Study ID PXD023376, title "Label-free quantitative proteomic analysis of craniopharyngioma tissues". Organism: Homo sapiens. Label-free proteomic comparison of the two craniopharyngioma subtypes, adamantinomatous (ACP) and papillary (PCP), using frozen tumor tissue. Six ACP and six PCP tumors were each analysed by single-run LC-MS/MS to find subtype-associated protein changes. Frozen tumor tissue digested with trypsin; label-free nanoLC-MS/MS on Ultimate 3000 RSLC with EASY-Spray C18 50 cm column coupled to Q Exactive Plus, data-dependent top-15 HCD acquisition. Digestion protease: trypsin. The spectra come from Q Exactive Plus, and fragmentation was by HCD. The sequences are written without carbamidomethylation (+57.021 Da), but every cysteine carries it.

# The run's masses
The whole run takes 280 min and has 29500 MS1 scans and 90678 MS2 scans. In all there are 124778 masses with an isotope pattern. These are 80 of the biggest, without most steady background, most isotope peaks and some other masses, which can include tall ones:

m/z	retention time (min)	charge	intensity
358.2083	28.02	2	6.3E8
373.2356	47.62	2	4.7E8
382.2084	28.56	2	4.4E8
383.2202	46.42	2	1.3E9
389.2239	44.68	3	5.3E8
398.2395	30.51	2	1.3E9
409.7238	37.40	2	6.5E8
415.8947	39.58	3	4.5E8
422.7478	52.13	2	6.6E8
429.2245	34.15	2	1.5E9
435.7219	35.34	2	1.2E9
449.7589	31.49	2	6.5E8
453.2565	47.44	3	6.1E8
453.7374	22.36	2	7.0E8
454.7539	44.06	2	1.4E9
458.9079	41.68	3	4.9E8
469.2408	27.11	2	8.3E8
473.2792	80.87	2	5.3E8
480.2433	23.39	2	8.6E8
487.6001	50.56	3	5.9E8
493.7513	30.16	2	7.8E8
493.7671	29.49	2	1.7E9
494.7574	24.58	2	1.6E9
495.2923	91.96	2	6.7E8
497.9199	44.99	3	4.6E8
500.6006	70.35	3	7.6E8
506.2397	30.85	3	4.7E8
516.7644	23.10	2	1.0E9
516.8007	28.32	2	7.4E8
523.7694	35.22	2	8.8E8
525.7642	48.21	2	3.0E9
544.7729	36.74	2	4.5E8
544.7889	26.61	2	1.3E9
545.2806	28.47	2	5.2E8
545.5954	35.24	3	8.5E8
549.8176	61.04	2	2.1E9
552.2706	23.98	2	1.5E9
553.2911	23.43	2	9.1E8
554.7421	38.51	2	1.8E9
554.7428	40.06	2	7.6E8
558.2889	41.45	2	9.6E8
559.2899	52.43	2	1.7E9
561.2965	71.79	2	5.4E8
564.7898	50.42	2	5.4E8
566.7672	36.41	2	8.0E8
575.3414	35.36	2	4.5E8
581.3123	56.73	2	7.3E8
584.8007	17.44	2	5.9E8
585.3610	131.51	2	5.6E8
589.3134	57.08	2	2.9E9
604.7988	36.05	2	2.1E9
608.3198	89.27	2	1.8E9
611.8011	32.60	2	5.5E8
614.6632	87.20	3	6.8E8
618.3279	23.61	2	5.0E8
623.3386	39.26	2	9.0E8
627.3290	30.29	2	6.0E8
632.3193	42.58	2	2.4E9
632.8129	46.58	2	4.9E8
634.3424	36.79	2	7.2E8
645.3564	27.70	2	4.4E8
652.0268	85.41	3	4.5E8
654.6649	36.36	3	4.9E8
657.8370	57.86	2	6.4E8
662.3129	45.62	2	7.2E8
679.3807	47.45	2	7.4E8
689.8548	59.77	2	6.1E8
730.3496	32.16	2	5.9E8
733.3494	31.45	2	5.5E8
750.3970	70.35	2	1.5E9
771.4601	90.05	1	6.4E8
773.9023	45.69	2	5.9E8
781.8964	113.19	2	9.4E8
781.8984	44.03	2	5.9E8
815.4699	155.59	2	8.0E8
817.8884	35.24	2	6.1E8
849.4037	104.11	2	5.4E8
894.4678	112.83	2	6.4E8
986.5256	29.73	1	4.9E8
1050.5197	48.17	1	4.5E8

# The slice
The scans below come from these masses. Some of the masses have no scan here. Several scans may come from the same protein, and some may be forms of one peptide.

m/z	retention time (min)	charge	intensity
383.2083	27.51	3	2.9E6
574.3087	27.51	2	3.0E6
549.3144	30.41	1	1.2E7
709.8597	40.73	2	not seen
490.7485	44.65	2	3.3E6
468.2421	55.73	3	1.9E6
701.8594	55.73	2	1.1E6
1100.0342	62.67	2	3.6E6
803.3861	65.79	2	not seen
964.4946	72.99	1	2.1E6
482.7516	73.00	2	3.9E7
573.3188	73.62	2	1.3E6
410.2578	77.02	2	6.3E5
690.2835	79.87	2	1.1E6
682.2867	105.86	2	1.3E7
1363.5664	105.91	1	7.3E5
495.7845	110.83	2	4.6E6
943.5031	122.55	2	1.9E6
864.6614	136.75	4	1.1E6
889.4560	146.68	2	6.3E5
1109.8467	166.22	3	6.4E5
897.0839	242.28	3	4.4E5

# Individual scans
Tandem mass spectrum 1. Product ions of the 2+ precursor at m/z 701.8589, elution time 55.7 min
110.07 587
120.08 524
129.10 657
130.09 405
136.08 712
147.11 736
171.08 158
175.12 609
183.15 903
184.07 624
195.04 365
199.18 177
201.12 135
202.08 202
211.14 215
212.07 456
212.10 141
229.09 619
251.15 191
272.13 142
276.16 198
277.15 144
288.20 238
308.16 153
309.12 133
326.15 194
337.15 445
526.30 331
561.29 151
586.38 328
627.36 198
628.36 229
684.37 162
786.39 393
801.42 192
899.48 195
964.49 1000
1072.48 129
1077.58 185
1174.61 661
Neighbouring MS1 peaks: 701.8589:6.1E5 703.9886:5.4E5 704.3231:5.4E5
Matches:
1. NNPIYQFHIEK (very high)
Protein: Calpain-7 (CAPN7, Q9Y6W3)
Fragment assignments:
ion	m/z
Imm-H	110.07
Imm-F	120.08
y1-H2O	129.10
y1-NH3	130.09
Imm-Y	136.08
y1	147.11
internal PI-CO	183.15
internal PI	211.14
b2-NH3	212.07
internal NP	212.10
b2	229.09
internal HI	251.15
y2	276.16
internal IY	277.15
b3-NH3	309.12
b3	326.15
y4	526.30
internal PIYQFH	786.39
y6	801.42
y7	964.49
y8	1077.58
y9	1174.61

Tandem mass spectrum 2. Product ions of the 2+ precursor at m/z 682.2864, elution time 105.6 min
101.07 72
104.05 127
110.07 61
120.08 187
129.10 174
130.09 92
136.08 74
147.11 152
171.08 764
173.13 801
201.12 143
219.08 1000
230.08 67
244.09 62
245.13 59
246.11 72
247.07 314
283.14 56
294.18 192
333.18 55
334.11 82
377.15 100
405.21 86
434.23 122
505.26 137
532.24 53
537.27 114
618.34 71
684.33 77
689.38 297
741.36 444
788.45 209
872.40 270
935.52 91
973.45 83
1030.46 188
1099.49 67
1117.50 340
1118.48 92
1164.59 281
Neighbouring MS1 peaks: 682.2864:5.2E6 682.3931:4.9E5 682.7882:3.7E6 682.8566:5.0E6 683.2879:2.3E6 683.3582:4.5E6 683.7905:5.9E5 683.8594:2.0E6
Matches:
1. DMSGTMGFNEFK (very high)
Protein: Sorcin (SRI, P30626)
Fragment assignments:
ion	m/z
Imm-M	104.05
Imm-F	120.08
y1-H2O	129.10
y1-NH3	130.09
y1	147.11
a2	219.08
internal NE	244.09
internal SGT	246.11
b2	247.07
y2	294.18
b3	334.11
y3-H2O	405.21
y4	537.27
y5	684.33
y6	741.36
y7	872.40
y8	973.45
y9	1030.46
y10-H2O	1099.49
y10	1117.50
Apparently also in the isolation window: TVDNFVALATGEK/2 at m/z 682.86, with b2 201.12, y3 333.18, y4 434.23, y5 505.26, y6 618.34, y7 689.38, y8 788.45, y9 935.52, y11 1164.59

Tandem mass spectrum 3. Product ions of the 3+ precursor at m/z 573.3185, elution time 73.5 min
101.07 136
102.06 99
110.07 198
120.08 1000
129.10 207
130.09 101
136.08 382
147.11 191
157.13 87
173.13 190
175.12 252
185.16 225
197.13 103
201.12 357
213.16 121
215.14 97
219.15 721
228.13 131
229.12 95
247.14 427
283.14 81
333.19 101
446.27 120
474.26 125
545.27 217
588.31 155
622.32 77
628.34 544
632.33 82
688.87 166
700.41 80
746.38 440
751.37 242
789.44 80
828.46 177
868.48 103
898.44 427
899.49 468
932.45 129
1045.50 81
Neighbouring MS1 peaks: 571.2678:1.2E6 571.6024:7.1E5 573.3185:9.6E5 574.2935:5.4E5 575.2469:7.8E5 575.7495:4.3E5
Matches:
1. VQPPPTTQPLLPGSER via the M+1 peak (low)
Protein: Rho guanine nucleotide exchange factor 37 (ARHGEF37, A1IGU5), if the peptide is right
Fragment assignments:
ion	m/z
Imm-Q	101.07
Imm-E	102.06
y1	175.12
b2	228.13
y5	545.27
y8	868.48

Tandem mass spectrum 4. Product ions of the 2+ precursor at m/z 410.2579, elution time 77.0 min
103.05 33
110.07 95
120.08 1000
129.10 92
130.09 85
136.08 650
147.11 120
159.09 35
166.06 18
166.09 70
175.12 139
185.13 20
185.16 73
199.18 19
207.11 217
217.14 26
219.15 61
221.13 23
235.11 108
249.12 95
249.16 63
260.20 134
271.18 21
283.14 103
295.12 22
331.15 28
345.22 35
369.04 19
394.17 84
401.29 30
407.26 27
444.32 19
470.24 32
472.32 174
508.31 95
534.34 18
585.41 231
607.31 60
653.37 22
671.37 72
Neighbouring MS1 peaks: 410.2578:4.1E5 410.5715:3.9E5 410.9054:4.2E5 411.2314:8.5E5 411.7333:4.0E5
Matches:
1. AYLALLR (high)
Protein: RNA pseudouridylate synthase domain-containing protein 1 (RPUSD1, Q9UJJ7)
Fragment assignments:
ion	m/z
Imm-Y	136.08
y1	175.12
a2	207.11
b2	235.11
y2-NH3	271.18
y3	401.29
y4	472.32
y5	585.41

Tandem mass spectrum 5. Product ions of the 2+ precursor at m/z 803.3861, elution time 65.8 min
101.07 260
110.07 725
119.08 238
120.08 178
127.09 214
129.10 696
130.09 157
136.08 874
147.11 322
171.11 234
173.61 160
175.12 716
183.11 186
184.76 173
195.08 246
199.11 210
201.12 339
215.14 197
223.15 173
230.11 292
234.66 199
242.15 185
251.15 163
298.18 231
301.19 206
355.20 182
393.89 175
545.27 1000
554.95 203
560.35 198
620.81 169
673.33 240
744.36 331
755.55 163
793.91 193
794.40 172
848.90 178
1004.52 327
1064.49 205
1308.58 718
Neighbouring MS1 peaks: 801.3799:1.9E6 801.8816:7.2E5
Matches:
1. TPVGSCFLAQPESGR (very high)
Protein: Integrin alpha-IIb (ITGA2B, P08514)
Fragment assignments:
ion	m/z
Imm-Q	101.07
Imm-F	120.08
a2	171.11
y1	175.12
b2	199.11
b3	298.18
b4	355.20
y5	545.27
y6	673.33
y7	744.36
y9	1004.52

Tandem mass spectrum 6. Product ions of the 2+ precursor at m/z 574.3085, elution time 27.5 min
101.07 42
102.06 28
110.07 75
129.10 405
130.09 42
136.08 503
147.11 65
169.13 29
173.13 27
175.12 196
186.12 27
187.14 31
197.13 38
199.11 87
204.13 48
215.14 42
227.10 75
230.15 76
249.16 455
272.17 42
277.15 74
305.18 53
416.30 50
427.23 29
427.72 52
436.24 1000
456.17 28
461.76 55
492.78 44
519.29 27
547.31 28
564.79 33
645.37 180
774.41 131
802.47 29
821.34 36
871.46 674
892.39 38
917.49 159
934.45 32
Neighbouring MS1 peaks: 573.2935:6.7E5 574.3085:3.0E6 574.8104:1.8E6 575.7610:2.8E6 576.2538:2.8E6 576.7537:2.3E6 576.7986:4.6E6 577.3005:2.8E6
Matches:
1. YLPENDLKR (very high)
Protein: Serine/threonine-protein phosphatase 6 catalytic subunit (PPP6C, O00743)
Fragment assignments:
ion	m/z
Imm-E	102.06
Imm-Y	136.08
y1	175.12
internal PE-CO	199.11
internal PE	227.10
a2	249.16
b2	277.15
y3	416.30
y7-H2O(2+)	427.23
y7-NH3(2+)	427.72
y7(2+)	436.24
internal PEND	456.17
y8(2+)	492.78
y5	645.37
y6	774.41
y7	871.46

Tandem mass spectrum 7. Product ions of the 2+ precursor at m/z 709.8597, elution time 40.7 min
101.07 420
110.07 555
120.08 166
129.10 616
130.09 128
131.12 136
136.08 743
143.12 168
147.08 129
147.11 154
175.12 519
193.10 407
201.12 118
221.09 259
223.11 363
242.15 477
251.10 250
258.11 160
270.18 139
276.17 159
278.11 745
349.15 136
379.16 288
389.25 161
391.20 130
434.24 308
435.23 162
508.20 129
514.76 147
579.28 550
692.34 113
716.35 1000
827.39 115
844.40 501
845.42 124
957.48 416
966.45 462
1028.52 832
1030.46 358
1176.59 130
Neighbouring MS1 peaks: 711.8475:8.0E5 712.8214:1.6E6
Matches:
1. GYGIALQHGSPYR (very high)
Protein: Glutamate receptor ionotropic, delta-1 (GRID1, Q9ULK0) (or a close relative)
Fragment assignments:
ion	m/z
Imm-Q	101.07
Imm-H	110.07
Imm-Y	136.08
y1	175.12
a2	193.10
b2	221.09
internal LQ	242.15
b3	278.11
b4	391.20
y3	435.23
y9(2+)	514.76
y5	579.28
y6	716.35
y7-NH3	827.39
y7	844.40
y8	957.48
y9	1028.52

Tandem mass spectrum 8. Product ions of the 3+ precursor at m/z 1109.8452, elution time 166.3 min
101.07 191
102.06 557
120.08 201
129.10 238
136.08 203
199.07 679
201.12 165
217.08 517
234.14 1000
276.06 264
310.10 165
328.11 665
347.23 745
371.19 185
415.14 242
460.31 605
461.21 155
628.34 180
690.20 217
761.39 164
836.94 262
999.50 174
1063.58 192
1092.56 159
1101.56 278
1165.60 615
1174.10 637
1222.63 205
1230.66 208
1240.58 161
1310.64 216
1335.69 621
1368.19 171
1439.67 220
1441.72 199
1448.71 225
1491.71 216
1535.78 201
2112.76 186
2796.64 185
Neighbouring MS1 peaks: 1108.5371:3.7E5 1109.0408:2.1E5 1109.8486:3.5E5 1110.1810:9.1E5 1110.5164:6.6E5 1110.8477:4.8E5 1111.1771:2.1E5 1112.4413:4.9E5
Matches:
1. ESESCDCLQGFQLTHSLGGGTGSGMGTLLISK (high)
Protein: Tubulin beta-2A chain (TUBB2A, Q13885) (or a close relative)
Fragment assignments:
ion	m/z
Imm-Q	101.07
a1	102.06
Imm-F	120.08
y1-H2O	129.10
b2-H2O	199.07
internal SL	201.12
b2	217.08
y2	234.14
internal CD	276.06
b3-H2O	328.11
y3	347.23
b4-H2O	415.14
y4	460.31
internal QGFQ	461.21
b6-H2O	690.20
y18(2+)	836.94
y11	1063.58
y23-NH3(2+)	1101.56
y24-NH3(2+)	1165.60
y24(2+)	1174.10
y15	1335.69
y27(2+)	1368.19
y28-NH3(2+)	1439.67
y29(2+)	1491.71

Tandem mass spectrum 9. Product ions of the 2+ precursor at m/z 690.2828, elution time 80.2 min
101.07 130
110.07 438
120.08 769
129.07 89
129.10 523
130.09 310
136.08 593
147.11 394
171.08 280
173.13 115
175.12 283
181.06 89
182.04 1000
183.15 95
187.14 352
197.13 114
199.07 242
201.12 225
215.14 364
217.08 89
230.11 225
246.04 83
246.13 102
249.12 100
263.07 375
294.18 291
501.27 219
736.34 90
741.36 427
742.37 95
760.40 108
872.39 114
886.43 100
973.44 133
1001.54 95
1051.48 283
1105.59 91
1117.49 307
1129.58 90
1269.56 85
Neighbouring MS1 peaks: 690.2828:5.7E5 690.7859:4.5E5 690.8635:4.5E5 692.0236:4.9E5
Compared with scan 2, this peptide measures about 15.99 Da heavier. Recurring here: scan 2's y1, y2, y6, y7, y8 and y10. Moved by the same mass: scan 2's b2 to 263.07.
Matches:
1. DM(ox)SGTMGFNEFK (very high)
Protein: Sorcin (SRI, P30626)
Fragment assignments:
ion	m/z
Imm-F	120.08
y1-H2O	129.10
y1-NH3	130.09
y1	147.11
b2-CH4SO	199.07
b2	263.07
y2	294.18
y6	741.36
y7	872.39
y8	973.44
y10	1117.49

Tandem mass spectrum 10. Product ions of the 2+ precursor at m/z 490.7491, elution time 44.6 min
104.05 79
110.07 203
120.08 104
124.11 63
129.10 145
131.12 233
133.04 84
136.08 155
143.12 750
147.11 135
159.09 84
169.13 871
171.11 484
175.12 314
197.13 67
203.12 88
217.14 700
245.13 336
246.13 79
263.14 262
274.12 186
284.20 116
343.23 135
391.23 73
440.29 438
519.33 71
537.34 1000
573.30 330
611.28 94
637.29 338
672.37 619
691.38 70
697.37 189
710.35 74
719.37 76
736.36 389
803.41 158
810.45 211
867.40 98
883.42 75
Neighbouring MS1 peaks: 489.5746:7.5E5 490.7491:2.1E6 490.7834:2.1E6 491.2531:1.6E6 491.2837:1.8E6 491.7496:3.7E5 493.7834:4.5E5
Matches:
1. LMVSM(ox)LDR (very high)
Protein: Sorcin (SRI, P30626)
Fragment assignments:
ion	m/z
Imm-M	104.05
y1	175.12
a2	217.14
b2	245.13
y5-CH4SO	573.30
y5	637.29
y6-CH4SO	672.37
y6	736.36
y7-CH4SO	803.41
y7	867.40

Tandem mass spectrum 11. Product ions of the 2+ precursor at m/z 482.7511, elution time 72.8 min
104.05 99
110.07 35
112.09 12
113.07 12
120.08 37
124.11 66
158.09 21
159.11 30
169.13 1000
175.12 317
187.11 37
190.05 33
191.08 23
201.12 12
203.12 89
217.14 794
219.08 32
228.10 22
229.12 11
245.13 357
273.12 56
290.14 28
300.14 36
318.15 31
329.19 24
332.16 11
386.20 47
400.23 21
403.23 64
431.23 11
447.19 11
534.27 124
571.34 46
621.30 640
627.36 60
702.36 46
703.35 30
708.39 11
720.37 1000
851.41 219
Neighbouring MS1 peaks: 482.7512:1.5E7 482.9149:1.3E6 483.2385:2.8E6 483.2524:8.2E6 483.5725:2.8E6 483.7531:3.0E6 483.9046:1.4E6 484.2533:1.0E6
Compared with scan 10, this peptide measures about 16.00 Da lighter. The peaks in common include that scan's b2 and y1. Moved by the same mass: scan 10's y5 to 621.30, y6 to 720.37, y7 to 851.41.
Matches:
1. LMVSMLDR (very high)
Protein: Sorcin (SRI, P30626)
Fragment assignments:
ion	m/z
Imm-M	104.05
Imm-R-NH3	112.09
y1-NH3	158.09
internal VS-CO	159.11
y1	175.12
internal VS	187.11
internal SM-CO	191.08
internal LD-CO	201.12
a2	217.14
internal SM	219.08
internal LD	229.12
b2	245.13
y2-NH3	273.12
y2	290.14
internal MVS-H2O	300.14
internal MVS	318.15
internal SML	332.16
y3-NH3	386.20
y3	403.23
b4	431.23
internal SMLD	447.19
y4	534.27
y5	621.30
y6-H2O	702.36
y6	720.37
y7	851.41

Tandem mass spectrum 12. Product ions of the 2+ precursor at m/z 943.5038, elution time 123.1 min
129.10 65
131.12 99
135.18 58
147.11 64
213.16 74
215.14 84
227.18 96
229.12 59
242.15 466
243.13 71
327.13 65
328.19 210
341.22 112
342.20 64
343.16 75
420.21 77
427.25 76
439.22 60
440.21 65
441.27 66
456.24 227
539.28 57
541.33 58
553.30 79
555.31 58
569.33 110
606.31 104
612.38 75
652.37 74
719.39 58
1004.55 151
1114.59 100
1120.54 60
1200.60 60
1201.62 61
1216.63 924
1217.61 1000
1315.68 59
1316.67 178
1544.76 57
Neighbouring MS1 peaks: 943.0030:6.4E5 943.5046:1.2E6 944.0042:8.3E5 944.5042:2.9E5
Matches:
1. ILENTVPDASAYPVLQR (high)
Protein: Rho guanine nucleotide exchange factor 37 (ARHGEF37, A1IGU5)
Fragment assignments:
ion	m/z
b2	227.18
internal VLQ	341.22
b5-H2O	553.30
y5	612.38
b6-H2O	652.37
y9	1004.55
y11	1216.63

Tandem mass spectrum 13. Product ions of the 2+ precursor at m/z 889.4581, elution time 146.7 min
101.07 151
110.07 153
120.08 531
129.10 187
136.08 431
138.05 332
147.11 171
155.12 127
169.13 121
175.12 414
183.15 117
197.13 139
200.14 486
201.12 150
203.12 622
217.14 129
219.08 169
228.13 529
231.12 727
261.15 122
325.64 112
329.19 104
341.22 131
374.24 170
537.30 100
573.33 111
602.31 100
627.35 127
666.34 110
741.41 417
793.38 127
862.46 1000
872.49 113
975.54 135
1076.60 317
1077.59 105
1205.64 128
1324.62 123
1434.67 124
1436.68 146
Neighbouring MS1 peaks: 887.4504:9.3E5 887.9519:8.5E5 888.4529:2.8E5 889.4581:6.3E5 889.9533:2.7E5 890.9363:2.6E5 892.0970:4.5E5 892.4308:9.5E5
Matches:
1. VMIDNETLPVEYLGGK (very high)
Protein: Carnitine O-acetyltransferase (CRAT, P43155)
Fragment assignments:
ion	m/z
y1-H2O	129.10
Imm-Y	136.08
y1	147.11
internal PV-CO	169.13
internal PV	197.13
a2	203.12
internal LGG	228.13
b2	231.12
y3	261.15
y4	374.24
y5	537.30
internal PVEYL	602.31
y6	666.34
y8	862.46
y9	975.54
y10	1076.60
y11	1205.64

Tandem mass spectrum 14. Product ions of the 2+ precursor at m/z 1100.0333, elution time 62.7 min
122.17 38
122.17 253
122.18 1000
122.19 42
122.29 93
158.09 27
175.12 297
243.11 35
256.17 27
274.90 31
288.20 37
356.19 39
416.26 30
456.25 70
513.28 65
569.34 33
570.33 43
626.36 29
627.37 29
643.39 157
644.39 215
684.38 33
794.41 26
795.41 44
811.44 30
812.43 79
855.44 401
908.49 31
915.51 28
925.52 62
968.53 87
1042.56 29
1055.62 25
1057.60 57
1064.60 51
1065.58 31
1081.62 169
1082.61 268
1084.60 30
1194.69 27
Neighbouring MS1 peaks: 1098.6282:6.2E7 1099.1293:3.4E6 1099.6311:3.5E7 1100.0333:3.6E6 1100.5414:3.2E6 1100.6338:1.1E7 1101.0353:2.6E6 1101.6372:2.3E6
Matches:
1. NTNDANSCQIIIPQNQVNR (high)
Protein: Rab GDP dissociation inhibitor beta (GDI2, P50395) (or a close relative)
Fragment assignments:
ion	m/z
y1-NH3	158.09
y1	175.12
y7	855.44
y8	968.53
y9-NH3	1064.60
y9	1081.62

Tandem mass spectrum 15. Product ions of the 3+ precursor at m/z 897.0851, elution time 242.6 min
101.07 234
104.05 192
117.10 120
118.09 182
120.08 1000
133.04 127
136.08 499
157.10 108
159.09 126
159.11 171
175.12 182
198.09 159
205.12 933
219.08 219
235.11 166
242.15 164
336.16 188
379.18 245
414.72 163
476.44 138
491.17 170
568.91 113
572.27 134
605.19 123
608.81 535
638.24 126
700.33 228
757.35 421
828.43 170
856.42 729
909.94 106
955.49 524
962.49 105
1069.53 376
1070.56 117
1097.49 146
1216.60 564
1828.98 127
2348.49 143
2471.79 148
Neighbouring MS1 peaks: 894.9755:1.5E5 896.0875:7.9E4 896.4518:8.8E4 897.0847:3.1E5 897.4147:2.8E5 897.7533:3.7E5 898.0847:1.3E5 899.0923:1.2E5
Matches:
1. RDTAQQGVVNFPYDDFIQCVMSV (high)
Protein: Sorcin (SRI, P30626)
Fragment assignments:
ion	m/z
Imm-Q	101.07
Imm-M	104.05
y1	118.09
Imm-F	120.08
Imm-C(cam)	133.04
Imm-Y	136.08
internal GV	157.10
y2	205.12
internal MS	219.08
internal IQ	242.15
y3	336.16
b7(2+)	379.18
internal PYDD	491.17
b5	572.27
b11(2+)	608.81
internal PYDDF	638.24
b6	700.33
b7	757.35
a8	828.43
b8	856.42
b9	955.49
b10	1069.53
b11	1216.60

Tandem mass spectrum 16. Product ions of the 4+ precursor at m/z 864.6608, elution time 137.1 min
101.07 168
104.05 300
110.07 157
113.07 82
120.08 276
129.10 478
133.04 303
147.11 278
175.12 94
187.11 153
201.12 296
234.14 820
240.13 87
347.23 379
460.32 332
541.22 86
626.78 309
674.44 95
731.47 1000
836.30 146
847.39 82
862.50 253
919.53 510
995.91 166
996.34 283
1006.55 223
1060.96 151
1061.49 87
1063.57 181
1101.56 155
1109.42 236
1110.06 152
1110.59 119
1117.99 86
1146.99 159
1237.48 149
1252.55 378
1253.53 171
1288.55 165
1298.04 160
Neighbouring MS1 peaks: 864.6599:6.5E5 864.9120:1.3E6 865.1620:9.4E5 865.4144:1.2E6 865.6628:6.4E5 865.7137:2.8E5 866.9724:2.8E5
Relative to scan 8, the neutral mass is about 128.10 Da heavier. Recurring here: scan 8's y2, y3, y4 and y11.
Matches:
1. KESESCDCLQGFQLTHSLGGGTGSGMGTLLISK (very high)
Protein: Tubulin beta-2A chain (TUBB2A, Q13885) (or a close relative)
Fragment assignments:
ion	m/z
Imm-Q	101.07
Imm-M	104.05
Imm-H	110.07
Imm-F	120.08
y1-H2O	129.10
Imm-C(cam)	133.04
y1	147.11
internal SL	201.12
y2	234.14
b2-H2O	240.13
y3	347.23
y4	460.32
y6	674.44
y7	731.47
b7	836.30
y8	862.50
y9	919.53
b17-NH3(2+)	995.91
b8	996.34
y10	1006.55
b18(2+)	1060.96
y11	1063.57
y23-NH3(2+)	1101.56
b9	1109.42
b20(2+)	1117.99
b10	1237.48
b25-H2O(2+)	1288.55

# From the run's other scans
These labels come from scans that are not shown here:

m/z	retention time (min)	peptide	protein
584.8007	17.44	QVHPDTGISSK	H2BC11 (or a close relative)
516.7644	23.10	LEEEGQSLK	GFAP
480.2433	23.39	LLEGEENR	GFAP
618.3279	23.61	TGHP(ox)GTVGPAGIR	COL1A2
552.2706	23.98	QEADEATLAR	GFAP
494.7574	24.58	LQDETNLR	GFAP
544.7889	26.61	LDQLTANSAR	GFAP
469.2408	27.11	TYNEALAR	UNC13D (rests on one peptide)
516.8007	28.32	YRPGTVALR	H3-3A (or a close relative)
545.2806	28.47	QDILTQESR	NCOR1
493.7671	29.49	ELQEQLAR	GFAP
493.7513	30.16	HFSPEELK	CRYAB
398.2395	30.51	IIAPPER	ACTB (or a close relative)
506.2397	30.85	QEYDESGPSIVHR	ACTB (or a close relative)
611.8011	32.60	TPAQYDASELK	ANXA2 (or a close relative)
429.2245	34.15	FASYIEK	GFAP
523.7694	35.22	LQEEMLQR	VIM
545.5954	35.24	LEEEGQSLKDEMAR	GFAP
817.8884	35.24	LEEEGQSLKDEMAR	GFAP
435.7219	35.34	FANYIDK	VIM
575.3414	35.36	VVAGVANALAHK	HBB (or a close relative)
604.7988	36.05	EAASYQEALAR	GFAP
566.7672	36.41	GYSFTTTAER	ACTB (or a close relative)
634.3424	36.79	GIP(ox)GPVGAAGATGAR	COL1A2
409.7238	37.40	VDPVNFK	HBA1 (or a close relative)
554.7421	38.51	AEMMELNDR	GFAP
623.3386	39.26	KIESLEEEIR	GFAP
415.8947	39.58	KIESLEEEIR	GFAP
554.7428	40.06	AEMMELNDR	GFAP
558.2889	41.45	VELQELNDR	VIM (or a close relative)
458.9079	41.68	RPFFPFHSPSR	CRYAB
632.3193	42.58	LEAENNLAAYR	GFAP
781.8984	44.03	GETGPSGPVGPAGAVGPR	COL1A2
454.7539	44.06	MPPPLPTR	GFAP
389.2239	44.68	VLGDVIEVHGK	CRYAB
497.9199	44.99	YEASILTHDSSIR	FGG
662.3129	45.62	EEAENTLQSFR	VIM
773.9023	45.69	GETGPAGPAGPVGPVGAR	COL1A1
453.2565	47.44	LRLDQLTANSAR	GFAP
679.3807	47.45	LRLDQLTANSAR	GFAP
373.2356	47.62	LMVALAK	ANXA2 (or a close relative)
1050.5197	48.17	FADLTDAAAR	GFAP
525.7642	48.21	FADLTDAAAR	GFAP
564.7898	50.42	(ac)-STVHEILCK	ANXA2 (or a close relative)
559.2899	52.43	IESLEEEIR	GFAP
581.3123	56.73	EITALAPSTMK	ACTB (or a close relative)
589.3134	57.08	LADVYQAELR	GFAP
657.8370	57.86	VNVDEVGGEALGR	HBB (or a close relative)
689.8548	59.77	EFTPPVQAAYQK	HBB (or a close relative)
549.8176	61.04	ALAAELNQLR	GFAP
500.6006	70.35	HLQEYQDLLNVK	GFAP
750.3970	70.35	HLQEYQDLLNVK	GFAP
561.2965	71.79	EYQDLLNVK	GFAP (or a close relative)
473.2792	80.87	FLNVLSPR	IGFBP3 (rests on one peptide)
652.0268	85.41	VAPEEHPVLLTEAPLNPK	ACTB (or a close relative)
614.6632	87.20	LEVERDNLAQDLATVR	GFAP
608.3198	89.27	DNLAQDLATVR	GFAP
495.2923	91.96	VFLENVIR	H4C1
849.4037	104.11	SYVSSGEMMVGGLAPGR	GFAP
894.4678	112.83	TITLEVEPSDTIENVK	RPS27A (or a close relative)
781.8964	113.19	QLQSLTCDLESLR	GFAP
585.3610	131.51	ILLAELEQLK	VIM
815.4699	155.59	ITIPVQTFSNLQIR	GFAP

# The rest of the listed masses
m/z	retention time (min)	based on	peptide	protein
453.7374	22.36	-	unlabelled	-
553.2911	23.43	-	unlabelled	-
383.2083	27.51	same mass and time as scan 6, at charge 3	YLPENDLKR	PPP6C
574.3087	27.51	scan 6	YLPENDLKR	PPP6C
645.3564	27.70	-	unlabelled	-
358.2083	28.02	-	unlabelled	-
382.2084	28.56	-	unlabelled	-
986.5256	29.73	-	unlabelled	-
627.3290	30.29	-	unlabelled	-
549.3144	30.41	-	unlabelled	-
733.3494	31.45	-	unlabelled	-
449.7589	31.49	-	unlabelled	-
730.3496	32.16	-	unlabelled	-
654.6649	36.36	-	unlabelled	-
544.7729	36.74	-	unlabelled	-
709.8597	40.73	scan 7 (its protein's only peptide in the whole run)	GYGIALQHGSPYR	GRID1 (or a close relative) (rests on one peptide)
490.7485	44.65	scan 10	LMVSM(ox)LDR	SRI
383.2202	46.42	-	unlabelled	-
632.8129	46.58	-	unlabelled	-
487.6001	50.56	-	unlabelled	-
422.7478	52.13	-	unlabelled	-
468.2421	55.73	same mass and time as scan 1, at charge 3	NNPIYQFHIEK	CAPN7
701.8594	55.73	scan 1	NNPIYQFHIEK	CAPN7
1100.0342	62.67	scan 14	NTNDANSCQIIIPQNQVNR	GDI2 (or a close relative)
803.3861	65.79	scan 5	TPVGSCFLAQPESGR	ITGA2B
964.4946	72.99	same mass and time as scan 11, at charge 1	LMVSMLDR	SRI
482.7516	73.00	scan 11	LMVSMLDR	SRI
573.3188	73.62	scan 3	VQPPPTTQPLLPGSER via the M+1 peak (uncertain)	ARHGEF37, if the peptide is right
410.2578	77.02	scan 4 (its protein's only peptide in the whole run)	AYLALLR	RPUSD1 (rests on one peptide)
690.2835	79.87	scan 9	DM(ox)SGTMGFNEFK	SRI
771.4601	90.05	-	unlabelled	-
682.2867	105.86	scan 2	DMSGTMGFNEFK	SRI
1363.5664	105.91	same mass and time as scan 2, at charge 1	DMSGTMGFNEFK	SRI
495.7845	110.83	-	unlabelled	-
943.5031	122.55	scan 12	ILENTVPDASAYPVLQR	ARHGEF37
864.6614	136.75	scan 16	KESESCDCLQGFQLTHSLGGGTGSGMGTLLISK	TUBB2A (or a close relative)
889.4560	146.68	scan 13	VMIDNETLPVEYLGGK	CRAT
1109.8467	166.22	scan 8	ESESCDCLQGFQLTHSLGGGTGSGMGTLLISK	TUBB2A (or a close relative)
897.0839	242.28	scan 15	RDTAQQGVVNFPYDDFIQCVMSV	SRI

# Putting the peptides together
- Scans 2, 9, 10, 11 and 15: 3 peptides of Sorcin (SRI, P30626). These scans cover residues 77-96 and 176-198 of its 198 residues.
- Scans 8 and 16: 2 peptides of Tubulin beta-2A chain (TUBB2A, Q13885). These scans cover residues 122-154 of its 445 residues. Each could also come from a close relative.